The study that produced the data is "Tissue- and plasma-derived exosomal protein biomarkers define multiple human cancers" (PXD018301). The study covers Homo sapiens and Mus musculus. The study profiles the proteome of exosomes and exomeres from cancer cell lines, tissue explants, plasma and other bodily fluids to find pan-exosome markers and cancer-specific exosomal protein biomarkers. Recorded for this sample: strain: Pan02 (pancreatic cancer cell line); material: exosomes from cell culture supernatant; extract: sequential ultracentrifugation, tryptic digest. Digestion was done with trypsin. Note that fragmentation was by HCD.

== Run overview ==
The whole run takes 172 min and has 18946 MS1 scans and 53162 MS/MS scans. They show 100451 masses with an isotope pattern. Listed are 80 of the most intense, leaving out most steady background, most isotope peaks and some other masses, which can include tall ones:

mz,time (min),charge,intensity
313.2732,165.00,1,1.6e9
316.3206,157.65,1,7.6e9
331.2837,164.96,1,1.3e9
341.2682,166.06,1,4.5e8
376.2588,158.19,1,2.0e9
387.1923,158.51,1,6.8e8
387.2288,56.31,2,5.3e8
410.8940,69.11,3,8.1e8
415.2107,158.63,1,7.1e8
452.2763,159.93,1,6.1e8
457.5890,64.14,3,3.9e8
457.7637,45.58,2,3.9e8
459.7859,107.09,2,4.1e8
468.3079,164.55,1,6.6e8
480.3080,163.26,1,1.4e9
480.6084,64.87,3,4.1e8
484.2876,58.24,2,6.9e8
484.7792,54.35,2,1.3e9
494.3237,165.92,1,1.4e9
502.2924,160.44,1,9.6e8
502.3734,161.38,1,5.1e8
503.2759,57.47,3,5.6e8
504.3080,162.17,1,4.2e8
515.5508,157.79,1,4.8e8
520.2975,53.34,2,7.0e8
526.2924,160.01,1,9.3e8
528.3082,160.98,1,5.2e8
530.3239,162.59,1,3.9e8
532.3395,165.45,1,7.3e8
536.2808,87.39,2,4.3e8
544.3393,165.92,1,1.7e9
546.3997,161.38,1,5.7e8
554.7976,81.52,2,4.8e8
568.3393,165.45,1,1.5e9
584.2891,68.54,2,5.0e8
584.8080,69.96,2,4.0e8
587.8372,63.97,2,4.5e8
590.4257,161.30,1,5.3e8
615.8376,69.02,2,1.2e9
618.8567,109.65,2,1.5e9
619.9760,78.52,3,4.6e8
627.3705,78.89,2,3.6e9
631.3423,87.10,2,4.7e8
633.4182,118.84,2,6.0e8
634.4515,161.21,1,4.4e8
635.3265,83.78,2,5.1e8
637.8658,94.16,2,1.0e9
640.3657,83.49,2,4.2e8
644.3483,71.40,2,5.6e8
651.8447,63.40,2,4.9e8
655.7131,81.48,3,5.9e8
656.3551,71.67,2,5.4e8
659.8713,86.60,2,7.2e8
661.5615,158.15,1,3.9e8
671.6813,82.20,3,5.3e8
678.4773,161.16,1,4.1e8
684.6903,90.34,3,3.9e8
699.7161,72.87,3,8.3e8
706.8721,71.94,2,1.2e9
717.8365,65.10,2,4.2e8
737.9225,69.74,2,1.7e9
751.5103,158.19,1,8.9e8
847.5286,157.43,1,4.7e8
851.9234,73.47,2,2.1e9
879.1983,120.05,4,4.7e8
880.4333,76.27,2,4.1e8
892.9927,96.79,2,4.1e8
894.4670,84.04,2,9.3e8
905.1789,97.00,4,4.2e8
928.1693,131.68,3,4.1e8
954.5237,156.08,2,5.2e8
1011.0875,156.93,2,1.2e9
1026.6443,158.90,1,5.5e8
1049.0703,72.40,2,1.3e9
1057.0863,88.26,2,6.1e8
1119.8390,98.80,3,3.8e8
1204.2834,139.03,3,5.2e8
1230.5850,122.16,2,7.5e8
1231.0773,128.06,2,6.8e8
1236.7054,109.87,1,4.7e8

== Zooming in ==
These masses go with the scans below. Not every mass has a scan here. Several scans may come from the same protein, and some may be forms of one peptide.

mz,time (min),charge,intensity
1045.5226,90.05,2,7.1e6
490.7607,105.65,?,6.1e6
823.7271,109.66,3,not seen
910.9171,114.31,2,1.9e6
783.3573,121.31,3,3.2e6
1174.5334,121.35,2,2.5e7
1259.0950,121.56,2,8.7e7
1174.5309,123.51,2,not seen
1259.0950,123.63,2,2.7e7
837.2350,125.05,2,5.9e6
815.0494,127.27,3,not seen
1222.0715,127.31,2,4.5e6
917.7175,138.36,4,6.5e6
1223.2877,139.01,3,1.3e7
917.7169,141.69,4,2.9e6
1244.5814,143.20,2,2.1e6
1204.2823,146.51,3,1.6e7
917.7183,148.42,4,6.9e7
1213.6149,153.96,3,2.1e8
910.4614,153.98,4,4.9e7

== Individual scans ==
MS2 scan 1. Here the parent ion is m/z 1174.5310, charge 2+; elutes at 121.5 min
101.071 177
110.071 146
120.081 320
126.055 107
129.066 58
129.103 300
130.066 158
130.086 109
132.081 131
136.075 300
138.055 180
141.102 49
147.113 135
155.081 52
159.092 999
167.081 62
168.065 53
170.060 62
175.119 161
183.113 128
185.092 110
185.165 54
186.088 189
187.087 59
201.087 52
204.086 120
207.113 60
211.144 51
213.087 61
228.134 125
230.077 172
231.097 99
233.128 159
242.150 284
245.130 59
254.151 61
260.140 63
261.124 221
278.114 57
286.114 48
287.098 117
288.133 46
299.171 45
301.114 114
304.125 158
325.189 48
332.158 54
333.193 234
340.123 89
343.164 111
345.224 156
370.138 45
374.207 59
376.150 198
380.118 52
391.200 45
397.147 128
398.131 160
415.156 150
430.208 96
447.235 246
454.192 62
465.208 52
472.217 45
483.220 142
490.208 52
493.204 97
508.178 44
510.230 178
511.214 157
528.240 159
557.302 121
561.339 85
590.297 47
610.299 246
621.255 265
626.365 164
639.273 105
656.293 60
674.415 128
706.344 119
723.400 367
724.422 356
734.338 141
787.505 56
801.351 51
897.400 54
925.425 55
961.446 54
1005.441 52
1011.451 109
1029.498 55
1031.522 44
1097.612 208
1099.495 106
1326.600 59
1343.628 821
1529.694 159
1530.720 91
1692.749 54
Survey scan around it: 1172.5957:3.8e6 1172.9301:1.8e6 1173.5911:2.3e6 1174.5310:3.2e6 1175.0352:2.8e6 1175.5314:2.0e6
Ions assigned:
* 147.113 = y1
* 333.193 = y2
* 447.235 = y3
* 610.299 = y4
* 925.425 = y7
* 1099.495 = y9
* 1343.628 = y11
* 1529.694 = y12
* 1692.749 = y13
* 230.077 = b3
* 287.098 = b4
* 415.156 = b5
* 528.240 = b6
* 656.293 = b7
* 1005.441 = b9
* 129.103 = y1-18
* 130.086 = y1-17
* 430.208 = y3-17
* 706.344 = y5-17
* 1326.600 = y11-17
* 397.147 = b5-18
* 398.131 = b5-17
* 510.230 = b6-18
* 511.214 = b6-17
* 639.273 = b7-17
* 801.351 = b8-18
* 186.088 = GQ internal
* 242.150 = QL internal
* 245.130 = PF internal
* 278.114 = YN internal
* 299.171 = GQL internal
* 301.114 = DGQ internal
* 332.158 = PFS internal
* 101.071 = imm. Q
* 120.081 = imm. F
* 136.075 = imm. Y
* 159.092 = imm. W
Putative peptide: GGDGQLQYWPFSSSDLYNWK, probability 0.99

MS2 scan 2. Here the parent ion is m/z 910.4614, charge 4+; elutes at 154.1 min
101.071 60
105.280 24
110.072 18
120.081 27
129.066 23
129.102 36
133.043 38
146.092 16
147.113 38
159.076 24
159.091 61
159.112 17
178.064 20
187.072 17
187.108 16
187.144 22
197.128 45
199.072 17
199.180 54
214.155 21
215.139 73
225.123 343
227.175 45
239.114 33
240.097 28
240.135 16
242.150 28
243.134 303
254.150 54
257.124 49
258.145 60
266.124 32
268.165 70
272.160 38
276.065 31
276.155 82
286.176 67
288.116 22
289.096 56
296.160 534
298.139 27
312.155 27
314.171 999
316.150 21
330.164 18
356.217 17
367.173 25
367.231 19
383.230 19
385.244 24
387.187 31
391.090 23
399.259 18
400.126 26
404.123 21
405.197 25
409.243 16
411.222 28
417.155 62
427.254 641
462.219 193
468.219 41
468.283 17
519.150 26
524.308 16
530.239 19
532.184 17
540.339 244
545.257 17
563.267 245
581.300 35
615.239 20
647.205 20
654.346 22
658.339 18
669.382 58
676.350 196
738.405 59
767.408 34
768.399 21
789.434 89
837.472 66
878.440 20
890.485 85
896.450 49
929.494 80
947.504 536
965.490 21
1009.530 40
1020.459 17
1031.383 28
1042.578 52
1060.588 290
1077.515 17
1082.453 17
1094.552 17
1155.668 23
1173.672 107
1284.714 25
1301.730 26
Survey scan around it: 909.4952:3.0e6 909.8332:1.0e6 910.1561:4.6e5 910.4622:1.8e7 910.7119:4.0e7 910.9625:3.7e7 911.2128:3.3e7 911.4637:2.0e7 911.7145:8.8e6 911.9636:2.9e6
Ions assigned:
* 147.113 = y1
* 276.155 = y2
* 405.197 = y3
* 462.219 = y4
* 563.267 = y5
* 676.350 = y6
* 789.434 = y7
* 890.485 = y8
* 947.504 = y9
* 1060.588 = y10
* 1173.672 = y11
* 1301.730 = y12
* 243.134 = b2
* 314.171 = b3
* 427.254 = b4
* 540.339 = b5
* 669.382 = b6
* 129.102 = y1-18
* 258.145 = y2-18
* 387.187 = y3-18
* 545.257 = y5-18
* 658.339 = y6-18
* 330.164 = y6-17^2+
* 929.494 = y9-18
* 1042.578 = y10-18
* 1155.668 = y11-18
* 1284.714 = y12-17
* 225.123 = b2-18
* 296.160 = b3-18
* 409.243 = b4-18
* 738.405 = b7-18
* 837.472 = b8-18
* 215.139 = a2
* 286.176 = a3
* 399.259 = a4
* 159.076 = GT internal
* 159.112 = SV-28 internal
* 187.072 = GE internal
* 187.108 = SV internal
* 199.180 = LI-28 internal
* 214.155 = QL-28 internal
* 227.175 = LI internal
* 239.114 = TH internal
* 242.150 = QL internal
* 254.150 = LGT-18 internal
* 257.124 = QQ internal
* 266.124 = HQ internal
* 272.160 = LGT internal
* 276.065 = DC(cam) internal
* 288.116 = TGE internal
* 289.096 = C(cam)Q internal
* 298.139 = ESV-18 internal
* 316.150 = ESV internal
* 356.217 = LIE internal
* 367.173 = THQ internal
* 385.244 = LLGT internal
* 391.090 = DDC(cam) internal
* 404.123 = DC(cam)Q internal
* 417.155 = C(cam)QQ internal
* 468.219 = TTHQ internal
* 519.150 = DDC(cam)Q internal
* 530.239 = C(cam)QQL internal
* 532.184 = DC(cam)QQ internal
* 615.239 = PTWDD internal
* 101.071 = imm. Q
* 110.072 = imm. H
* 133.043 = imm. C(cam)
* 159.091 = imm. W
Putative peptide: (fo)-LTALIESVLTTHQPTWDDC(cam)QQLLGTLLTGEEK, probability 0.85 / other, probability 0.15

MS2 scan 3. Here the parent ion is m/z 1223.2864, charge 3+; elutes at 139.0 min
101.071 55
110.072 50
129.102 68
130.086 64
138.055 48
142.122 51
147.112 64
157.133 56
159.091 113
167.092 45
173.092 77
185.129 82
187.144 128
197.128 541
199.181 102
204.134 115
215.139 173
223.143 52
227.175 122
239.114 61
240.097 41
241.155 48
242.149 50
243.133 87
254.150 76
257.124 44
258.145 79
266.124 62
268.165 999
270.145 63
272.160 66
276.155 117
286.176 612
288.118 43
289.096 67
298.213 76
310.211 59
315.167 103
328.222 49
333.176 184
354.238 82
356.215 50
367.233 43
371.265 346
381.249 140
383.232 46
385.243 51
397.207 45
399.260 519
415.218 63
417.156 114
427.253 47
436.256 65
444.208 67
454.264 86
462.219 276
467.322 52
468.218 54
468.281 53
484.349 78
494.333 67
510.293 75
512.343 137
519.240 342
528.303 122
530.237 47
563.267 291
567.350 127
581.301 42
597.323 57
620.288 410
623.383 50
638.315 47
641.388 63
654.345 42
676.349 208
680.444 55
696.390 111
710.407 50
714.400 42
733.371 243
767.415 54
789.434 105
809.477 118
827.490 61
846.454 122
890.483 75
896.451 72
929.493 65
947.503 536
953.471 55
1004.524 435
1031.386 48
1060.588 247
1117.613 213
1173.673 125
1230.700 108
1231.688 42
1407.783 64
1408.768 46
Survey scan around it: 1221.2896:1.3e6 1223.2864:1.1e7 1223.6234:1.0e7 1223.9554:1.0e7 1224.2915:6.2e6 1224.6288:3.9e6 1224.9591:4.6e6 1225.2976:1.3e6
Ions assigned:
* 147.112 = y1
* 333.176 = y2
* 167.092 = y2^2+
* 462.219 = y3
* 519.240 = y4
* 620.288 = y5
* 733.371 = y6
* 846.454 = y7
* 947.503 = y8
* 1004.524 = y9
* 1117.613 = y10
* 1230.700 = y11
* 215.139 = b2
* 286.176 = b3
* 399.260 = b4
* 512.343 = b5
* 641.388 = b6
* 827.490 = b8
* 1407.783 = b13
* 129.102 = y1-18
* 130.086 = y1-17
* 315.167 = y2-18
* 444.208 = y3-18
* 415.218 = y7-17^2+
* 929.493 = y8-18
* 197.128 = b2-18
* 268.165 = b3-18
* 381.249 = b4-18
* 494.333 = b5-18
* 710.407 = b7-18
* 809.477 = b8-18
* 187.144 = a2
* 371.265 = a4
* 484.349 = a5
* 157.133 = AL-28 internal
* 173.092 = TA internal
* 185.129 = AL internal
* 199.181 = LI-28 internal
* 227.175 = LI internal
* 239.114 = TH internal
* 242.149 = QL internal
* 243.133 = IE internal
* 254.150 = LGT-18 internal
* 257.124 = QQ internal
* 266.124 = HQ internal
* 272.160 = LGT internal
* 288.118 = TGE internal
* 289.096 = C(cam)Q internal
* 298.213 = ALI internal
* 310.211 = TLL-18 internal
* 328.222 = TLL internal
* 356.215 = LIE internal
* 385.243 = LLGT internal
* 417.156 = C(cam)QQ internal
* 427.253 = ALIE internal
* 468.218 = TTHQ internal
* 530.237 = C(cam)QQL internal
* 101.071 = imm. Q
* 110.072 = imm. H
* 159.091 = imm. W
Putative peptide: LTALIESVLTTHQPTWDDC(cam)QQLLGTLLTGEE(cam)K, probability 0.40 / LTALIESVLTTHQPTWDD(cam)C(cam)QQLLGTLLTGEEK, probability 0.10 / LTALIESVLTTHQPTWD(cam)DC(cam)QQLLGTLLTGEEK, probability 0.10 / LTALIESVLTTHQPTWDDC(cam)QQLLGTLLTGE(cam)EK, probability 0.10 / other, probability 0.30
Localization is not certain.

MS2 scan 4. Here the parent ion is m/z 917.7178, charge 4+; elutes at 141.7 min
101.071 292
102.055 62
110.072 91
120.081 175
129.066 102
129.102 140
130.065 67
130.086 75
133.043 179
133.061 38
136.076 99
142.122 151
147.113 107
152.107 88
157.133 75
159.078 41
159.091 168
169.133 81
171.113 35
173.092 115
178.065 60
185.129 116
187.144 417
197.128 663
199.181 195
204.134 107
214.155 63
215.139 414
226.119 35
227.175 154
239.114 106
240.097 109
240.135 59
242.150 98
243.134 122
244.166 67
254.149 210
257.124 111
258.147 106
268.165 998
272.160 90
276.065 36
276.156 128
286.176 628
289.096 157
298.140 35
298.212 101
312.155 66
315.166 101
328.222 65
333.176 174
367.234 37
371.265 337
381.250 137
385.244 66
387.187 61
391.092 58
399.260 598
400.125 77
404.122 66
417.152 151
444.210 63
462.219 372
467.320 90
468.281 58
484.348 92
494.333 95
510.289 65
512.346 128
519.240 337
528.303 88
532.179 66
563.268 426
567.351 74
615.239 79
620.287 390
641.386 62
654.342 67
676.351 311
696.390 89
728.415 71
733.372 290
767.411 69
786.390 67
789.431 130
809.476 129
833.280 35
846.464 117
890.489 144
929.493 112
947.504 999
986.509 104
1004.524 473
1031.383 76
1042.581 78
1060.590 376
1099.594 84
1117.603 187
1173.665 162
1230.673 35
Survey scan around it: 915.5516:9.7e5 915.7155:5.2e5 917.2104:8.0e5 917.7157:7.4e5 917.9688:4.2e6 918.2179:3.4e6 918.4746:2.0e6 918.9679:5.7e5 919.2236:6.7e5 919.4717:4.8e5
Ions assigned:
* 147.113 = y1
* 276.156 = y2
* 462.219 = y4
* 563.268 = y5
* 676.351 = y6
* 789.431 = y7
* 890.489 = y8
* 947.504 = y9
* 1060.590 = y10
* 1173.665 = y11
* 215.139 = b2
* 286.176 = b3
* 399.260 = b4
* 512.346 = b5
* 641.386 = b6
* 728.415 = b7
* 129.102 = y1-18
* 130.086 = y1-17
* 258.147 = y2-18
* 130.065 = y2-17^2+
* 387.187 = y3-18
* 444.210 = y4-18
* 929.493 = y9-18
* 1042.581 = y10-18
* 197.128 = b2-18
* 268.165 = b3-18
* 381.250 = b4-18
* 494.333 = b5-18
* 809.476 = b8-18
* 187.144 = a2
* 371.265 = a4
* 484.348 = a5
* 157.133 = AL-28 internal
* 159.078 = GT internal
* 171.113 = LG internal
* 173.092 = TA internal
* 185.129 = AL internal
* 199.181 = LI-28 internal
* 214.155 = QL-28 internal
* 226.119 = QP internal
* 227.175 = LI internal
* 242.150 = QL internal
* 243.134 = IE internal
* 254.149 = LGT-18 internal
* 257.124 = QQ internal
* 272.160 = LGT internal
* 276.065 = DC(cam) internal
* 289.096 = C(cam)Q internal
* 298.212 = ALI internal
* 328.222 = TLL internal
* 385.244 = LLGT internal
* 391.092 = DDC(cam) internal
* 404.122 = DC(cam)Q internal
* 417.152 = C(cam)QQ internal
* 532.179 = DC(cam)QQ internal
* 615.239 = PTWDD internal
* 101.071 = imm. Q
* 102.055 = imm. E
* 110.072 = imm. H
* 133.043 = imm. C(cam)
* 159.091 = imm. W
Putative peptide: LTALIESVLTTH(cam)QPTWDDC(cam)QQLLGTLLTGEEK, probability 0.40 / LTALIESVLTTHQPTWD(cam)DC(cam)QQLLGTLLTGEEK, probability 0.15 / LTALIESVLTTHQPTWDD(cam)C(cam)QQLLGTLLTGEEK, probability 0.15 / other, probability 0.30
Localization is not certain.

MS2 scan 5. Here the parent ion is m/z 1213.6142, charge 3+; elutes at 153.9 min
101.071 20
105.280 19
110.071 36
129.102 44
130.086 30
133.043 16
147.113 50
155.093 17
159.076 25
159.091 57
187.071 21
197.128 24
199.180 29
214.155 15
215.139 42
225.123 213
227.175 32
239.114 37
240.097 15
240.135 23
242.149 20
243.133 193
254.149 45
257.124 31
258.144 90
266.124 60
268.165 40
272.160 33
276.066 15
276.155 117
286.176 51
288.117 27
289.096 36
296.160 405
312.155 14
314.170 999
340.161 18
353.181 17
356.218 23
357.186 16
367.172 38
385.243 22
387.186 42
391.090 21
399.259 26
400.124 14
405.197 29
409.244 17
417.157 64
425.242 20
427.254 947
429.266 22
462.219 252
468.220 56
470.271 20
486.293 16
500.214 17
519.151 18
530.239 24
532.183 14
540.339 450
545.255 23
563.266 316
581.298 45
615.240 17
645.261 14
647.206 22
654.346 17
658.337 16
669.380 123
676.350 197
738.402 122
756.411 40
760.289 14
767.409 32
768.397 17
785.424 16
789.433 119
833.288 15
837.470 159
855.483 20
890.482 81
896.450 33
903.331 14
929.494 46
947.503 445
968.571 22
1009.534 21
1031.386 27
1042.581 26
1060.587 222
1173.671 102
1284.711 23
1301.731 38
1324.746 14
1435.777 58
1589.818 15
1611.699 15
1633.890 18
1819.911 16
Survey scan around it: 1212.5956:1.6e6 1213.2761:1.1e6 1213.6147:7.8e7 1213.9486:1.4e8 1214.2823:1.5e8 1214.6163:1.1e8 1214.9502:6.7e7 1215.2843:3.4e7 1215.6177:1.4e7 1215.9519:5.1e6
Same neutral mass as scan 2, in a different charge state and at about the same time. Recurring here: that scan's y5, y6, y7, y8, y9, y10, y11 and y12.
Ions assigned:
* 147.113 = y1
* 276.155 = y2
* 405.197 = y3
* 462.219 = y4
* 563.266 = y5
* 676.350 = y6
* 789.433 = y7
* 890.482 = y8
* 947.503 = y9
* 1060.587 = y10
* 1173.671 = y11
* 1301.731 = y12
* 1589.818 = y14
* 243.133 = b2
* 314.170 = b3
* 427.254 = b4
* 540.339 = b5
* 669.380 = b6
* 756.411 = b7
* 855.483 = b8
* 968.571 = b9
* 1435.777 = b13
* 1633.890 = b15
* 129.102 = y1-18
* 130.086 = y1-17
* 258.144 = y2-18
* 387.186 = y3-18
* 545.255 = y5-18
* 658.337 = y6-18
* 929.494 = y9-18
* 1042.581 = y10-18
* 1284.711 = y12-17
* 225.123 = b2-18
* 296.160 = b3-18
* 409.244 = b4-18
* 738.402 = b7-18
* 837.470 = b8-18
* 215.139 = a2
* 286.176 = a3
* 399.259 = a4
* 1819.911 = precursor^2+
* 159.076 = GT internal
* 187.071 = GE internal
* 199.180 = LI-28 internal
* 214.155 = QL-28 internal
* 227.175 = LI internal
* 239.114 = TH internal
* 242.149 = QL internal
* 254.149 = LGT-18 internal
* 257.124 = QQ internal
* 266.124 = HQ internal
* 272.160 = LGT internal
* 276.066 = DC(cam) internal
* 288.117 = TGE internal
* 289.096 = C(cam)Q internal
* 340.161 = TTH internal
* 356.218 = LIE internal
* 367.172 = THQ internal
* 385.243 = LLGT internal
* 391.090 = DDC(cam) internal
* 417.157 = C(cam)QQ internal
* 468.220 = TTHQ internal
* 500.214 = PTWD internal
* 519.151 = DDC(cam)Q internal
* 530.239 = C(cam)QQL internal
* 532.183 = DC(cam)QQ internal
* 615.240 = PTWDD internal
* 101.071 = imm. Q
* 110.071 = imm. H
* 133.043 = imm. C(cam)
* 159.091 = imm. W
Putative peptide: (fo)-LTALIESVLTTHQPTWDDC(cam)QQLLGTLLTGEEK, probability 0.90

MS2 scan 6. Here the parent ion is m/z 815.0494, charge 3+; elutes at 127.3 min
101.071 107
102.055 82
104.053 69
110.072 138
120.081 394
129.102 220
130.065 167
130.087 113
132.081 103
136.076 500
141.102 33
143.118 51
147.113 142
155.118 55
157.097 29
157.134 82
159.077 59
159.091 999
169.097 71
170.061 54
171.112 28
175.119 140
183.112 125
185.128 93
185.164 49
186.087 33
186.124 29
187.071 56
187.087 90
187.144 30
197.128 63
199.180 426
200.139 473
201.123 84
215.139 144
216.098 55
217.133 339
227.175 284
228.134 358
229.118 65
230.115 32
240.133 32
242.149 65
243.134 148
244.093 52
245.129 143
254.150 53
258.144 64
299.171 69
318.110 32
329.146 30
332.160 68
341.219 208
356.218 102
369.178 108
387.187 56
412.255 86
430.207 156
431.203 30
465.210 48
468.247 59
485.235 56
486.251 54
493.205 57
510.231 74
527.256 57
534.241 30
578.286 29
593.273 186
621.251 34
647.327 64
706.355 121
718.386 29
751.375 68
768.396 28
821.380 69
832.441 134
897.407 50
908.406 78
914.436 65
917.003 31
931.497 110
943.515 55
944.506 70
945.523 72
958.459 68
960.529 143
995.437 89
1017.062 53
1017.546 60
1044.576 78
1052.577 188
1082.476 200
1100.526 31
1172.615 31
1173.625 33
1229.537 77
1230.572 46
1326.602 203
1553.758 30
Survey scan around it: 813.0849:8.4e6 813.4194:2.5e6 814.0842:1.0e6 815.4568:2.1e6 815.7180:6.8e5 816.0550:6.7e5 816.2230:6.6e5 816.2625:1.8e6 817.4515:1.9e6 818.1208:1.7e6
Ions assigned:
* 147.113 = y1
* 430.207 = y3
* 593.273 = y4
* 706.355 = y5
* 821.380 = y6
* 908.406 = y7
* 995.437 = y8
* 1082.476 = y9
* 1229.537 = y10
* 1326.602 = y11
* 171.112 = b2
* 228.134 = b3
* 527.256 = b6
* 768.396 = b8
* 129.102 = y1-18
* 130.087 = y1-17
* 510.231 = b6-17
* 751.375 = b8-17
* 914.436 = b9-17
* 1100.526 = b10-17
* 143.118 = a2
* 200.139 = a3
* 186.087 = GQ internal
* 201.123 = DL-28 internal
* 217.133 = PF-28 internal
* 229.118 = DL internal
* 242.149 = QL internal
* 245.129 = PF internal
* 299.171 = GQL internal
* 332.160 = PFS internal
* 621.251 = PFSSSD internal
* 101.071 = imm. Q
* 120.081 = imm. F
* 136.076 = imm. Y
* 159.091 = imm. W
Putative peptide: LGGNGQLQYWPFSSSDLYN(-nh3)WK, probability 0.70 / other, probability 0.30

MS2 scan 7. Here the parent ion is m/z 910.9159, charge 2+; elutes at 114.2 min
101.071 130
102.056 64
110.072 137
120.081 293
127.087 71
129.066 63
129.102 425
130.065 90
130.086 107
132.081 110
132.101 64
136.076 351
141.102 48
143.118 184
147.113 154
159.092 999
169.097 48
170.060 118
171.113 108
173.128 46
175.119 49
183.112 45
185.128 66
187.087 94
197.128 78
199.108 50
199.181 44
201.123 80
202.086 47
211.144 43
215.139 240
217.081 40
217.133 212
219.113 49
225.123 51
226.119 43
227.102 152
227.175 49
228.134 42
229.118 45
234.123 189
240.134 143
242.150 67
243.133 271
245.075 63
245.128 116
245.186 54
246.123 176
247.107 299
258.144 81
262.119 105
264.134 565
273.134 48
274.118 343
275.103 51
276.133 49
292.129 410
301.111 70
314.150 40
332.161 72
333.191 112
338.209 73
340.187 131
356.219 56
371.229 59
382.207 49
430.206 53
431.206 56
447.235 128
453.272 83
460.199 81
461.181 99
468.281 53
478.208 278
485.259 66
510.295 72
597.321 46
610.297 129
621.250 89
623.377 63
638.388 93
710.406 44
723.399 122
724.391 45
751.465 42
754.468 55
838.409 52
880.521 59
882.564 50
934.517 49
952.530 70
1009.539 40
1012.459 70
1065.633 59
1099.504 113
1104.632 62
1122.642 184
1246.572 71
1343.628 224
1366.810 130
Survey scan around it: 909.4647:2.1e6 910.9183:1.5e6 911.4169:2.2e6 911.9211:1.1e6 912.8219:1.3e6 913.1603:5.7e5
Relative to scan 1, this peptide measures about 527.23 Da lighter. Shared peaks include scan 1's y1, y2, y3, y4, y9 and y11. Shifted by that mass: that scan's b9 to 478.208 (b3 here).
Ions assigned:
* 147.113 = y1
* 333.191 = y2
* 447.235 = y3
* 610.297 = y4
* 838.409 = y6
* 1099.504 = y9
* 1246.572 = y10
* 1343.628 = y11
* 292.129 = b2
* 478.208 = b3
* 129.102 = y1-18
* 130.086 = y1-17
* 430.206 = y3-17
* 274.118 = b2-18
* 275.103 = b2-17
* 460.199 = b3-18
* 461.181 = b3-17
* 101.071 = a1
* 264.134 = a2
* 201.123 = DL-28 internal
* 217.133 = PF-28 internal
* 229.118 = DL internal
* 245.128 = PF internal
* 314.150 = PFS-18 internal
* 332.161 = PFS internal
* 431.206 = WPF internal
* 621.250 = PFSSSD internal
* 120.081 = imm. F
* 136.076 = imm. Y
* 159.092 = imm. W
Putative peptide: QYWPFSSSDLYNWK, probability 0.99

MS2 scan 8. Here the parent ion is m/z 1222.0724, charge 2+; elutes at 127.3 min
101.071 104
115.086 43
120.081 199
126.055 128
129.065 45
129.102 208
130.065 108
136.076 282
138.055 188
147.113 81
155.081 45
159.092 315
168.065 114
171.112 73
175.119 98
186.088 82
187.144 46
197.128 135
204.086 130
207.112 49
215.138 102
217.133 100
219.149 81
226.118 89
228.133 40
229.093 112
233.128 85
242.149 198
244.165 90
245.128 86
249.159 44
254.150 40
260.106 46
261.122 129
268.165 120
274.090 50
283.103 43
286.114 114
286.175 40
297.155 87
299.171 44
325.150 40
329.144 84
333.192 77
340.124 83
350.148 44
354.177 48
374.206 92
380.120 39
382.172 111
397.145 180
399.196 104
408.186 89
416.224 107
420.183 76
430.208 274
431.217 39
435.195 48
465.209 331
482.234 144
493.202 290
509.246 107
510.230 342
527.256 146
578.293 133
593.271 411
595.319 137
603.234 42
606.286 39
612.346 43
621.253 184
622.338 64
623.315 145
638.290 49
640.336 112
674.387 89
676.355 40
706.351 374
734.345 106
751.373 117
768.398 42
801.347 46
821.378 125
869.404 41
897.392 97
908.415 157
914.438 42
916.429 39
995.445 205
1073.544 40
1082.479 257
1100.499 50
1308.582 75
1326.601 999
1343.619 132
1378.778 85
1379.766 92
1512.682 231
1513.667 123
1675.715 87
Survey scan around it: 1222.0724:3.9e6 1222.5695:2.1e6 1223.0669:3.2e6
Ions assigned:
* 147.113 = y1
* 333.192 = y2
* 430.208 = y3
* 593.271 = y4
* 706.351 = y5
* 821.378 = y6
* 908.415 = y7
* 995.445 = y8
* 1082.479 = y9
* 1326.601 = y11
* 1512.682 = y12
* 171.112 = b2
* 228.133 = b3
* 399.196 = b5
* 527.256 = b6
* 640.336 = b7
* 768.398 = b8
* 129.102 = y1-18
* 1308.582 = y11-18
* 325.150 = b4-17
* 382.172 = b5-17
* 509.246 = b6-18
* 510.230 = b6-17
* 622.338 = b7-18
* 623.315 = b7-17
* 751.373 = b8-17
* 914.438 = b9-17
* 1100.499 = b10-17
* 612.346 = a7
* 186.088 = GQ internal
* 217.133 = PF-28 internal
* 229.093 = GGN internal
* 242.149 = QL internal
* 245.128 = PF internal
* 286.114 = GGNG internal
* 299.171 = GQL internal
* 350.148 = YW internal
* 621.253 = PFSSSD internal
* 101.071 = imm. Q
* 120.081 = imm. F
* 136.076 = imm. Y
* 159.092 = imm. W
Putative peptide: LGGNGQLQYWPFSSSDLYN(-nh3)WK, probability 0.75 / other, probability 0.25

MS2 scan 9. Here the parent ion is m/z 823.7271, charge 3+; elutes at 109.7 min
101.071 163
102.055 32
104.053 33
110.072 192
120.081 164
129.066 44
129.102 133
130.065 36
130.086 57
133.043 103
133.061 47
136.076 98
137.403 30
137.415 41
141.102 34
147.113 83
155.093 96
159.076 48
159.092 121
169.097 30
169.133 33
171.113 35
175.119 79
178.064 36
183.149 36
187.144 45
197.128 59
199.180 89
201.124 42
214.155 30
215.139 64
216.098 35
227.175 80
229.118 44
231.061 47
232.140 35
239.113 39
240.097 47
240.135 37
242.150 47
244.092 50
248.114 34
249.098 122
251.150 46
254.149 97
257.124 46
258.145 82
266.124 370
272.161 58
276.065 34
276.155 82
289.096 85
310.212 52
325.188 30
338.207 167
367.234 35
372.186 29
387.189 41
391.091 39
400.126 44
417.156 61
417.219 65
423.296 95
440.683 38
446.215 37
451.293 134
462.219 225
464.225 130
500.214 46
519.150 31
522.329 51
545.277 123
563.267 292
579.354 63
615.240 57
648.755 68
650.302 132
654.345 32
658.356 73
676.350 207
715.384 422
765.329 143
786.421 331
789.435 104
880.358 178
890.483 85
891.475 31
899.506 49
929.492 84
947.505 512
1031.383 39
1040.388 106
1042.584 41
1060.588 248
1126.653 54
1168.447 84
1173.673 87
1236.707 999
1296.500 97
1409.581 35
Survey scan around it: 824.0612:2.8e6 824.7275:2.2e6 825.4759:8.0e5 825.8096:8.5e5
Against scan 2, the neutral mass is about 1169.66 Da lighter. The peaks in common include scan 2's y4, y5, y6, y7, y8, y9, y10 and y11.
Ions assigned:
* 147.113 = y1
* 276.155 = y2
* 462.219 = y4
* 563.267 = y5
* 676.350 = y6
* 789.435 = y7
* 890.483 = y8
* 947.505 = y9
* 1060.588 = y10
* 1173.673 = y11
* 266.124 = b2
* 464.225 = b4
* 650.302 = b5
* 765.329 = b6
* 880.358 = b7
* 440.683 = b7^2+
* 1040.388 = b8
* 1168.447 = b9
* 1296.500 = b10
* 648.755 = b10^2+
* 1409.581 = b11
* 129.102 = y1-18
* 130.086 = y1-17
* 258.145 = y2-18
* 387.189 = y3-18
* 929.492 = y9-18
* 1042.584 = y10-18
* 248.114 = b2-18
* 249.098 = b2-17
* 446.215 = b4-18
* 159.076 = GT internal
* 171.113 = LG internal
* 187.144 = TL-28 internal
* 197.128 = TL-18 internal
* 199.180 = LL-28 internal
* 214.155 = QL-28 internal
* 215.139 = TL internal
* 227.175 = LL internal
* 231.061 = DD internal
* 242.150 = QL internal
* 254.149 = LGT-18 internal
* 257.124 = QQ internal
* 272.161 = LGT internal
* 276.065 = DC(cam) internal
* 289.096 = C(cam)Q internal
* 391.091 = DDC(cam) internal
* 417.156 = C(cam)QQ internal
* 500.214 = PTWD internal
* 519.150 = DDC(cam)Q internal
* 615.240 = PTWDD internal
* 101.071 = imm. Q
* 102.055 = imm. E
* 110.072 = imm. H
* 133.043 = imm. C(cam)
* 159.092 = imm. W
Putative peptide: HQPTWDDC(cam)QQLLGTLLTGEEK, probability 0.99

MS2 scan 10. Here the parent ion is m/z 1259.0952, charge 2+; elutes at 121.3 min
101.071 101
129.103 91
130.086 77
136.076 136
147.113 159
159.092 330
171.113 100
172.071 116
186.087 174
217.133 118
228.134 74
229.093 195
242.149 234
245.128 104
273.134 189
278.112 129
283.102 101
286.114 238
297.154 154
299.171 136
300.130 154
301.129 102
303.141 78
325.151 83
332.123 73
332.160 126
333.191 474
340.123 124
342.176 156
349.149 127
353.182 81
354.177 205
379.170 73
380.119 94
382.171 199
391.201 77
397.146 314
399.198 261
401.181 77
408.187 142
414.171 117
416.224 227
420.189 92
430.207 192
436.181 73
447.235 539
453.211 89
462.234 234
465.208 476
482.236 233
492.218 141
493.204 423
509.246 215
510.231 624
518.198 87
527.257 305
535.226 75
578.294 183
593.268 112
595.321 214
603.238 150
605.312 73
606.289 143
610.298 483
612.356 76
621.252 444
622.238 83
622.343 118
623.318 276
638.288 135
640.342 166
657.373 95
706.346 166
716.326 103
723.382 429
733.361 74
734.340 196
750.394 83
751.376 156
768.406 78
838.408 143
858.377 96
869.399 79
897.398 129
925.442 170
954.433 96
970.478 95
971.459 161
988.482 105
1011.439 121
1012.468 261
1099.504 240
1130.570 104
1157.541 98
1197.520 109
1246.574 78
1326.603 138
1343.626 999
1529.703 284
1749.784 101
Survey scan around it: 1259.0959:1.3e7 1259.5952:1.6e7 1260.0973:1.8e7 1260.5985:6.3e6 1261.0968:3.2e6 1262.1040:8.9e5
Ions assigned: none
Putative peptide: unknown

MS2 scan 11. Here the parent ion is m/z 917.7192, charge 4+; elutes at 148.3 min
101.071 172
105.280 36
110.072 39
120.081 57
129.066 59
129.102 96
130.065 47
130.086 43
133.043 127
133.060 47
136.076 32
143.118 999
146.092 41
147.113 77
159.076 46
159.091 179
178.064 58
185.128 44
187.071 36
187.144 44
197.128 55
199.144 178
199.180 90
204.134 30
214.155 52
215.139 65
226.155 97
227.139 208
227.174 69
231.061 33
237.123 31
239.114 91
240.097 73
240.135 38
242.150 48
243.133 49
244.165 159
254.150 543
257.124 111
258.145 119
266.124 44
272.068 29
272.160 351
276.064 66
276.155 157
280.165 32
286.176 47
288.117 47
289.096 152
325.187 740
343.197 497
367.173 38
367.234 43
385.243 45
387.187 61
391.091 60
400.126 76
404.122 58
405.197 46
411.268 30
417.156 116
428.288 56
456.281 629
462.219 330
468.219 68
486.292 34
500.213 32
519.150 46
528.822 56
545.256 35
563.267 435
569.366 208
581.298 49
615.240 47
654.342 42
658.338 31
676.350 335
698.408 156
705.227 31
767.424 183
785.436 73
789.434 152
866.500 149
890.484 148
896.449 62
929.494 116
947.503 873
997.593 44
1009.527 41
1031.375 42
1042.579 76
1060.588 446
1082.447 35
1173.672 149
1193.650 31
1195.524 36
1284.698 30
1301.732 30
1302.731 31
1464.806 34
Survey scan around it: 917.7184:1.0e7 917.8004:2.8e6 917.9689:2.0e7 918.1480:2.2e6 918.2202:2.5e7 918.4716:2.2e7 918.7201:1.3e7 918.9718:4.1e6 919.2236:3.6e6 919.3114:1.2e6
Against scan 5, this peptide measures about 29.03 Da heavier. The peaks in common include scan 5's y5, y6, y7, y8, y9, y10, y11 and y12. Shifted by that mass: scan 5's b2 to 272.160, b3 to 343.197, b4 to 456.281, b5 to 569.366, b6 to 698.408.
Ions assigned:
* 147.113 = y1
* 276.155 = y2
* 405.197 = y3
* 462.219 = y4
* 563.267 = y5
* 676.350 = y6
* 789.434 = y7
* 890.484 = y8
* 947.503 = y9
* 1060.588 = y10
* 1173.672 = y11
* 1301.732 = y12
* 272.160 = b2
* 343.197 = b3
* 456.281 = b4
* 569.366 = b5
* 698.408 = b6
* 785.436 = b7
* 997.593 = b9
* 1464.806 = b13
* 129.102 = y1-18
* 130.086 = y1-17
* 258.145 = y2-18
* 387.187 = y3-18
* 545.256 = y5-18
* 658.338 = y6-18
* 929.494 = y9-18
* 1042.579 = y10-18
* 1284.698 = y12-17
* 254.150 = b2-18
* 325.187 = b3-18
* 767.424 = b7-18
* 866.500 = b8-18
* 143.118 = a1
* 244.165 = a2
* 428.288 = a4
* 159.076 = GT internal
* 185.128 = AL internal
* 187.071 = GE internal
* 187.144 = LT-28 internal
* 197.128 = LT-18 internal
* 199.180 = LI-28 internal
* 214.155 = QL-28 internal
* 215.139 = LT internal
* 227.174 = LI internal
* 231.061 = DD internal
* 239.114 = TH internal
* 242.150 = QL internal
* 243.133 = IE internal
* 257.124 = QQ internal
* 266.124 = HQ internal
* 276.064 = DC(cam) internal
* 286.176 = TAL internal
* 288.117 = TGE internal
* 289.096 = C(cam)Q internal
* 367.173 = THQ internal
* 385.243 = LLGT internal
* 391.091 = DDC(cam) internal
* 404.122 = DC(cam)Q internal
* 417.156 = C(cam)QQ internal
* 468.219 = TTHQ internal
* 500.213 = PTWD internal
* 519.150 = DDC(cam)Q internal
* 615.240 = PTWDD internal
* 101.071 = imm. Q
* 110.072 = imm. H
* 133.043 = imm. C(cam)
* 159.091 = imm. W
* 1302.731 = y12 isotope
Putative peptide: (cam)-LTALIESVLTTHQPTWDDC(cam)QQLLGTLLTGEEK, probability 0.75 / other, probability 0.25

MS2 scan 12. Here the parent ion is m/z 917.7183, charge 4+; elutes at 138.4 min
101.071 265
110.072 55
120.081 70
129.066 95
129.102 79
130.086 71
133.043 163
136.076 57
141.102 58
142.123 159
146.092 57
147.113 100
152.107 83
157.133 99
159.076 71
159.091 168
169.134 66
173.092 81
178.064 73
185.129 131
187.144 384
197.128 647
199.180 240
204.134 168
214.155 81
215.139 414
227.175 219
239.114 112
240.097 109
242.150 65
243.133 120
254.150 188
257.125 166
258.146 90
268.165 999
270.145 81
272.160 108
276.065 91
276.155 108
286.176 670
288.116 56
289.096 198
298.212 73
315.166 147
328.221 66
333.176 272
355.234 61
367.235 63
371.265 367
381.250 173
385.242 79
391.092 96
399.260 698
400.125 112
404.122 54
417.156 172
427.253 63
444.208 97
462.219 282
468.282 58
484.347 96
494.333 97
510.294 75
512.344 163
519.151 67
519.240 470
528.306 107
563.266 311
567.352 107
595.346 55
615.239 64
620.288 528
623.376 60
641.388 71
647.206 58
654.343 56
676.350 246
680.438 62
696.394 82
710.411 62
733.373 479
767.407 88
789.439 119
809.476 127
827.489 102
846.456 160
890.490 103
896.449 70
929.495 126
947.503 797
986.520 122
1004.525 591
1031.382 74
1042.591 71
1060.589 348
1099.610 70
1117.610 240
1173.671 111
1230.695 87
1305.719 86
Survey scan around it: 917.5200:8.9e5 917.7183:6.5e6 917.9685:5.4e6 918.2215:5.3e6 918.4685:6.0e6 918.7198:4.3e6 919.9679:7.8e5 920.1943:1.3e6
Ions assigned:
* 147.113 = y1
* 333.176 = y2
* 462.219 = y3
* 519.240 = y4
* 620.288 = y5
* 733.373 = y6
* 846.456 = y7
* 947.503 = y8
* 1004.525 = y9
* 1117.610 = y10
* 1230.695 = y11
* 215.139 = b2
* 286.176 = b3
* 399.260 = b4
* 512.344 = b5
* 641.388 = b6
* 827.489 = b8
* 129.102 = y1-18
* 130.086 = y1-17
* 315.166 = y2-18
* 444.208 = y3-18
* 929.495 = y8-18
* 986.520 = y9-18
* 197.128 = b2-18
* 268.165 = b3-18
* 381.250 = b4-18
* 494.333 = b5-18
* 623.376 = b6-18
* 710.411 = b7-18
* 809.476 = b8-18
* 187.144 = a2
* 371.265 = a4
* 484.347 = a5
* 157.133 = AL-28 internal
* 159.076 = GT internal
* 173.092 = TA internal
* 185.129 = AL internal
* 199.180 = LI-28 internal
* 214.155 = QL-28 internal
* 227.175 = LI internal
* 239.114 = TH internal
* 242.150 = QL internal
* 243.133 = IE internal
* 254.150 = LGT-18 internal
* 257.125 = QQ internal
* 272.160 = LGT internal
* 276.065 = DC(cam) internal
* 288.116 = TGE internal
* 289.096 = C(cam)Q internal
* 298.212 = ALI internal
* 328.221 = TLL internal
* 355.234 = QLL internal
* 385.242 = LLGT internal
* 391.092 = DDC(cam) internal
* 404.122 = DC(cam)Q internal
* 417.156 = C(cam)QQ internal
* 427.253 = ALIE internal
* 519.151 = DDC(cam)Q internal
* 615.239 = PTWDD internal
* 101.071 = imm. Q
* 110.072 = imm. H
* 133.043 = imm. C(cam)
* 159.091 = imm. W
Putative peptide: LTALIESVLTTHQPTWDDC(cam)QQLLGTLLTGEE(cam)K, probability 0.65 / LTALIESVLTTHQPTWDDC(cam)QQLLGTLLTGE(cam)EK, probability 0.05 / other, probability 0.30
Localization is not certain.

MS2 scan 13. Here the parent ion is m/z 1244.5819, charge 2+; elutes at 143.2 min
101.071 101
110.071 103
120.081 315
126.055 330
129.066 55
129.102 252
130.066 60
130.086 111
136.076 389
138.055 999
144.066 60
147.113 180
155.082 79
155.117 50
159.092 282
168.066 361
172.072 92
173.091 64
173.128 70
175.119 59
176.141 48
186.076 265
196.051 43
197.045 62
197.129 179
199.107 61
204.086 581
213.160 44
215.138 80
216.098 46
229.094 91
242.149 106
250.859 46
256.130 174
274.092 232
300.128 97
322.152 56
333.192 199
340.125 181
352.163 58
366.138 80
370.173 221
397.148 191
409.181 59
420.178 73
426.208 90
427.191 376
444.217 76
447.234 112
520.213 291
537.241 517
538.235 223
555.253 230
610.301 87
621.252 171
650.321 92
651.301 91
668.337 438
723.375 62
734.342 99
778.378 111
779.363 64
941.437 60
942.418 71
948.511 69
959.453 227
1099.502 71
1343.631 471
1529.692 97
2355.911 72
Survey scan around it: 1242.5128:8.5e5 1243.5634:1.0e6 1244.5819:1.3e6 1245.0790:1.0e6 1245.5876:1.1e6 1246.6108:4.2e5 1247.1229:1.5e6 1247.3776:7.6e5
Relative to scan 7, this peptide measures about 667.33 Da heavier. Shared peaks include scan 7's y1, y2, y3, y4, y9 and y11. Moved by the same mass: scan 7's b2 to 959.453 (b9 here).
Ions assigned:
* 147.113 = y1
* 333.192 = y2
* 447.234 = y3
* 610.301 = y4
* 723.375 = y5
* 1099.502 = y9
* 1343.631 = y11
* 1529.692 = y12
* 199.107 = b2
* 256.130 = b3
* 370.173 = b4
* 427.191 = b5
* 555.253 = b6
* 668.337 = b7
* 959.453 = b9
* 129.102 = y1-18
* 130.086 = y1-17
* 352.163 = b4-18
* 409.181 = b5-18
* 537.241 = b6-18
* 538.235 = b6-17
* 650.321 = b7-18
* 651.301 = b7-17
* 778.378 = b8-18
* 779.363 = b8-17
* 941.437 = b9-18
* 942.418 = b9-17
* 172.072 = GN internal
* 229.094 = GGN internal
* 242.149 = QL internal
* 300.128 = NGQ internal
* 621.252 = PFSSSD internal
* 101.071 = imm. Q
* 120.081 = imm. F
* 136.076 = imm. Y
* 159.092 = imm. W
Putative peptide: (fo)-LGGNGQLQYWPFSSSDLYNWK, probability 0.55 / other, probability 0.45

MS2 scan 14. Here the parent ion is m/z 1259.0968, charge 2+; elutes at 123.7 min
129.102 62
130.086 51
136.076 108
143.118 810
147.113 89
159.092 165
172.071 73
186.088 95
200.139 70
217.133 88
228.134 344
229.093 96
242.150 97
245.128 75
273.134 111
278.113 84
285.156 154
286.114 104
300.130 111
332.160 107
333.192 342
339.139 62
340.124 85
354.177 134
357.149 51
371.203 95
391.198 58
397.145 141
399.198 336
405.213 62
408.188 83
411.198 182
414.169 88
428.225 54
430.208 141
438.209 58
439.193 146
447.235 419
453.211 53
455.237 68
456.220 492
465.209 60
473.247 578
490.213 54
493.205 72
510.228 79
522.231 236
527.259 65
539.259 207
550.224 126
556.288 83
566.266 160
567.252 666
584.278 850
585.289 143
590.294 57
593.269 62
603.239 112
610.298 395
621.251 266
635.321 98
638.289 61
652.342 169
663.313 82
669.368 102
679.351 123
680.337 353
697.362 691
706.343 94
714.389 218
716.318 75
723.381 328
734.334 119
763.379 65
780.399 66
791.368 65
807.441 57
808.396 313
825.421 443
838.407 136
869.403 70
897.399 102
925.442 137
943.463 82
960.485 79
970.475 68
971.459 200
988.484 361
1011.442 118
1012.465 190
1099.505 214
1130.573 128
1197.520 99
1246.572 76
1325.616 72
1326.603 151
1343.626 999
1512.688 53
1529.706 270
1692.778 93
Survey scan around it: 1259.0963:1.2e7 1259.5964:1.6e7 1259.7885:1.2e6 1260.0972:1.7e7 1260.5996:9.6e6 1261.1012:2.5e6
Against scan 7, this peptide measures about 696.36 Da heavier. The peaks in common include that scan's y1, y2, y3, y4, y6, y9, y10 and y11. Shifted by that mass: that scan's b2 to 988.484 (b9 here).
Ions assigned:
* 147.113 = y1
* 333.192 = y2
* 447.235 = y3
* 610.298 = y4
* 723.381 = y5
* 838.407 = y6
* 925.442 = y7
* 1012.465 = y8
* 1099.505 = y9
* 1246.572 = y10
* 1343.626 = y11
* 1529.706 = y12
* 1692.778 = y13
* 228.134 = b2
* 285.156 = b3
* 399.198 = b4
* 456.220 = b5
* 584.278 = b6
* 697.362 = b7
* 825.421 = b8
* 988.484 = b9
* 129.102 = y1-18
* 130.086 = y1-17
* 430.208 = y3-17
* 593.269 = y4-17
* 1325.616 = y11-18
* 1326.603 = y11-17
* 663.313 = y11-18^2+
* 1512.688 = y12-17
* 438.209 = b5-18
* 439.193 = b5-17
* 566.266 = b6-18
* 567.252 = b6-17
* 679.351 = b7-18
* 680.337 = b7-17
* 808.396 = b8-17
* 970.475 = b9-18
* 971.459 = b9-17
* 143.118 = a1
* 200.139 = a2
* 371.203 = a4
* 428.225 = a5
* 556.288 = a6
* 669.368 = a7
* 960.485 = a9
* 172.071 = GN internal
* 186.088 = GQ internal
* 217.133 = PF-28 internal
* 229.093 = GGN internal
* 242.150 = QL internal
* 245.128 = PF internal
* 278.113 = YN internal
* 286.114 = GGNG internal
* 300.130 = NGQ internal
* 332.160 = PFS internal
* 357.149 = GNGQ internal
* 391.198 = LYN internal
* 405.213 = LQY internal
* 621.251 = PFSSSD internal
* 136.076 = imm. Y
* 159.092 = imm. W
Putative peptide: (cam)-LGGNGQLQYWPFSSSDLYNWK, probability 0.50 / other, probability 0.50

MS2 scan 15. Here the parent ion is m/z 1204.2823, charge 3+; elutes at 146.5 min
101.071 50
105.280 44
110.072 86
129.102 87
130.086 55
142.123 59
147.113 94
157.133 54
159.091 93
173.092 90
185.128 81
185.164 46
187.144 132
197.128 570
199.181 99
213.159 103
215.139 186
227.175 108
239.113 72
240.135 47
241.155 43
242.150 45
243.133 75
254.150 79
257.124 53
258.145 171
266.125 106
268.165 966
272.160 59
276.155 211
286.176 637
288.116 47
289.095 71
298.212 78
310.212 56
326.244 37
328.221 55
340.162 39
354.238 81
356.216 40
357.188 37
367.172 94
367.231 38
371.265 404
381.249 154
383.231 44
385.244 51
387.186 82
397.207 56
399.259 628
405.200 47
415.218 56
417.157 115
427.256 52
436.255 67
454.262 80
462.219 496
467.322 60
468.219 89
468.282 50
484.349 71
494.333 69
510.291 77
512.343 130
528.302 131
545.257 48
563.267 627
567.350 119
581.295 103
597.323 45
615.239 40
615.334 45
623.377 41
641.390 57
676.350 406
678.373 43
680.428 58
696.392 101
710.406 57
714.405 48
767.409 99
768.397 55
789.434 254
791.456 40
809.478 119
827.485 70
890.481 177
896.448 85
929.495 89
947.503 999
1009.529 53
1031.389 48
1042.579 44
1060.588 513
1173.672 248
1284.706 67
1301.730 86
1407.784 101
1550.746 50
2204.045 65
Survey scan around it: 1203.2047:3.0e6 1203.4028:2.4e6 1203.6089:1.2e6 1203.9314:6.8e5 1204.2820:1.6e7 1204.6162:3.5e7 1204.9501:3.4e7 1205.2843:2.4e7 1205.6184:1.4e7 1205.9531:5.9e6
Relative to scan 2, the neutral mass is about 27.99 Da lighter. The peaks in common include scan 2's y5, y6, y7, y8, y9, y10, y11 and y12. Shifted by that mass: scan 2's b2 to 215.139, b3 to 286.176, b4 to 399.259, b5 to 512.343, b6 to 641.390.
Ions assigned:
* 147.113 = y1
* 276.155 = y2
* 405.200 = y3
* 462.219 = y4
* 563.267 = y5
* 676.350 = y6
* 789.434 = y7
* 890.481 = y8
* 947.503 = y9
* 1060.588 = y10
* 1173.672 = y11
* 1301.730 = y12
* 2204.045 = y19
* 215.139 = b2
* 286.176 = b3
* 399.259 = b4
* 512.343 = b5
* 641.390 = b6
* 827.485 = b8
* 1407.784 = b13
* 129.102 = y1-18
* 130.086 = y1-17
* 258.145 = y2-18
* 387.186 = y3-18
* 545.257 = y5-18
* 929.495 = y9-18
* 1042.579 = y10-18
* 1284.706 = y12-17
* 197.128 = b2-18
* 268.165 = b3-18
* 381.249 = b4-18
* 494.333 = b5-18
* 623.377 = b6-18
* 710.406 = b7-18
* 809.478 = b8-18
* 187.144 = a2
* 371.265 = a4
* 484.349 = a5
* 157.133 = AL-28 internal
* 173.092 = TA internal
* 185.128 = AL internal
* 185.164 = VL-28 internal
* 199.181 = LI-28 internal
* 213.159 = VL internal
* 227.175 = LI internal
* 239.113 = TH internal
* 242.150 = QL internal
* 243.133 = IE internal
* 254.150 = LGT-18 internal
* 257.124 = QQ internal
* 266.125 = HQ internal
* 272.160 = LGT internal
* 288.116 = TGE internal
* 289.095 = C(cam)Q internal
* 298.212 = ALI internal
* 310.212 = TLL-18 internal
* 328.221 = TLL internal
* 340.162 = TTH internal
* 356.216 = LIE internal
* 367.172 = THQ internal
* 385.244 = LLGT internal
* 417.157 = C(cam)QQ internal
* 427.256 = ALIE internal
* 468.219 = TTHQ internal
* 615.239 = PTWDD internal
* 101.071 = imm. Q
* 110.072 = imm. H
* 159.091 = imm. W
Putative peptide: LTALIESVLTTHQPTWDDC(cam)QQLLGTLLTGEEK, probability 0.99

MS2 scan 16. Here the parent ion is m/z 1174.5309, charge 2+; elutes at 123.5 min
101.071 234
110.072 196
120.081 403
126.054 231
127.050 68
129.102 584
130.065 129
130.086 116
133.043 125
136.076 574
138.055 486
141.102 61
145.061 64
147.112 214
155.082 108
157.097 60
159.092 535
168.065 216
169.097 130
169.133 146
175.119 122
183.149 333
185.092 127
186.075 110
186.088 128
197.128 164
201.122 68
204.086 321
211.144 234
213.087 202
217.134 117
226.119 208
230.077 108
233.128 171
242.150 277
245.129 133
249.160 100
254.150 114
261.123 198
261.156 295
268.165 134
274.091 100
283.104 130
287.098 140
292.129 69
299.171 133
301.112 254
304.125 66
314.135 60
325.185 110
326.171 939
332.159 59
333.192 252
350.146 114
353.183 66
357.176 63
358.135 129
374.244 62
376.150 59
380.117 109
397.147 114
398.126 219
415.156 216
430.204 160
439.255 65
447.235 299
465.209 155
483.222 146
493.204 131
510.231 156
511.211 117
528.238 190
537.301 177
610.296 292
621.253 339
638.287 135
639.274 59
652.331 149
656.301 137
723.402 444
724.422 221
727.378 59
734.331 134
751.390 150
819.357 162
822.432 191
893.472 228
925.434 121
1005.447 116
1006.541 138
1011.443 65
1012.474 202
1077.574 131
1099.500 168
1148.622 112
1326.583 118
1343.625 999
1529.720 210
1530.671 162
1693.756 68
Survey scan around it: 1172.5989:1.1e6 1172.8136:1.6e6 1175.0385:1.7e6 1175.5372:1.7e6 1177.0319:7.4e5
Same precursor as scan 1, but 2 min later. The peaks in common include that scan's y1, y2, y3, y4, y7, y9, y11 and y12.
Ions assigned:
* 147.112 = y1
* 333.192 = y2
* 447.235 = y3
* 610.296 = y4
* 925.434 = y7
* 1012.474 = y8
* 1099.500 = y9
* 1343.625 = y11
* 1529.720 = y12
* 230.077 = b3
* 287.098 = b4
* 415.156 = b5
* 528.238 = b6
* 656.301 = b7
* 819.357 = b8
* 1005.447 = b9
* 129.102 = y1-18
* 130.086 = y1-17
* 430.204 = y3-17
* 1326.583 = y11-17
* 397.147 = b5-18
* 398.126 = b5-17
* 510.231 = b6-18
* 511.211 = b6-17
* 638.287 = b7-18
* 639.274 = b7-17
* 299.171 = GQL internal
* 301.112 = DGQ internal
* 332.159 = PFS internal
* 358.135 = GDGQ internal
* 621.253 = PFSSSD internal
* 101.071 = imm. Q
* 120.081 = imm. F
* 136.076 = imm. Y
* 159.092 = imm. W
Putative peptide: GGDGQLQYWPFSSSDLYNWK, probability 0.99

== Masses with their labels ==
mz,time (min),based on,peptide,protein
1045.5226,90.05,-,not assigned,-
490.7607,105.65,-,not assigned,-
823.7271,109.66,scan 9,HQPTWDDC(cam)QQLLGTLLTGEEK,Gag-Pol polyprotein (A0A240FAT1)
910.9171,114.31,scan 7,QYWPFSSSDLYNWK,Gag-Pol polyprotein (A0A240FAT1)
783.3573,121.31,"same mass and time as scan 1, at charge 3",GGDGQLQYWPFSSSDLYNWK,Gag-Pol polyprotein (A0A240FAT1) (or a close relative)
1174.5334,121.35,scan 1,GGDGQLQYWPFSSSDLYNWK,Gag-Pol polyprotein (A0A240FAT1) (or a close relative)
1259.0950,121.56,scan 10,not assigned,-
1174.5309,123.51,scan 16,GGDGQLQYWPFSSSDLYNWK,Gag-Pol polyprotein (A0A240FAT1) (or a close relative)
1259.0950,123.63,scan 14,(cam)-LGGNGQLQYWPFSSSDLYNWK (uncertain),"Gag-Pol polyprotein (A0A240FAT1), if the peptide is right"
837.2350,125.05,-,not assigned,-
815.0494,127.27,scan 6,LGGNGQLQYWPFSSSDLYN(-nh3)WK (uncertain),"Gag-Pol polyprotein (A0A240FAT1), if the peptide is right"
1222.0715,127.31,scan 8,LGGNGQLQYWPFSSSDLYN(-nh3)WK (uncertain),"Gag-Pol polyprotein (A0A240FAT1), if the peptide is right"
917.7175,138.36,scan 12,LTALIESVLTTHQPTWDDC(cam)QQLLGTLLTGEE(cam)K (uncertain),"Gag-Pol polyprotein (A0A240FAT1), if the peptide is right"
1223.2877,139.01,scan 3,LTALIESVLTTHQPTWDDC(cam)QQLLGTLLTGEE(cam)K (only a guess),"Gag-Pol polyprotein (A0A240FAT1), if the peptide is right"
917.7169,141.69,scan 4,LTALIESVLTTH(cam)QPTWDDC(cam)QQLLGTLLTGEEK (only a guess),"Gag-Pol polyprotein (A0A240FAT1), if the peptide is right"
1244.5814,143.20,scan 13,(fo)-LGGNGQLQYWPFSSSDLYNWK (uncertain),"Gag-Pol polyprotein (A0A240FAT1), if the peptide is right"
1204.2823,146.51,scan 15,LTALIESVLTTHQPTWDDC(cam)QQLLGTLLTGEEK,Gag-Pol polyprotein (A0A240FAT1)
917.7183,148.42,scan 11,(cam)-LTALIESVLTTHQPTWDDC(cam)QQLLGTLLTGEEK (uncertain),"Gag-Pol polyprotein (A0A240FAT1), if the peptide is right"
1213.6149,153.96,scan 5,(fo)-LTALIESVLTTHQPTWDDC(cam)QQLLGTLLTGEEK,Gag-Pol polyprotein (A0A240FAT1)
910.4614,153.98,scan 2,(fo)-LTALIESVLTTHQPTWDDC(cam)QQLLGTLLTGEEK,Gag-Pol polyprotein (A0A240FAT1)

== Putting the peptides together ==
- Scans 1, 2, 5, 7, 9, 15 and 16: 4 peptides of Gag-Pol polyprotein (A0A240FAT1). These scans cover residues 219-238 and 251-282 of its 1734 residues. 1 of the peptides could also come from a close relative. Scans 3, 4, 6, 8, 11, 12, 13 and 14 may belong here too.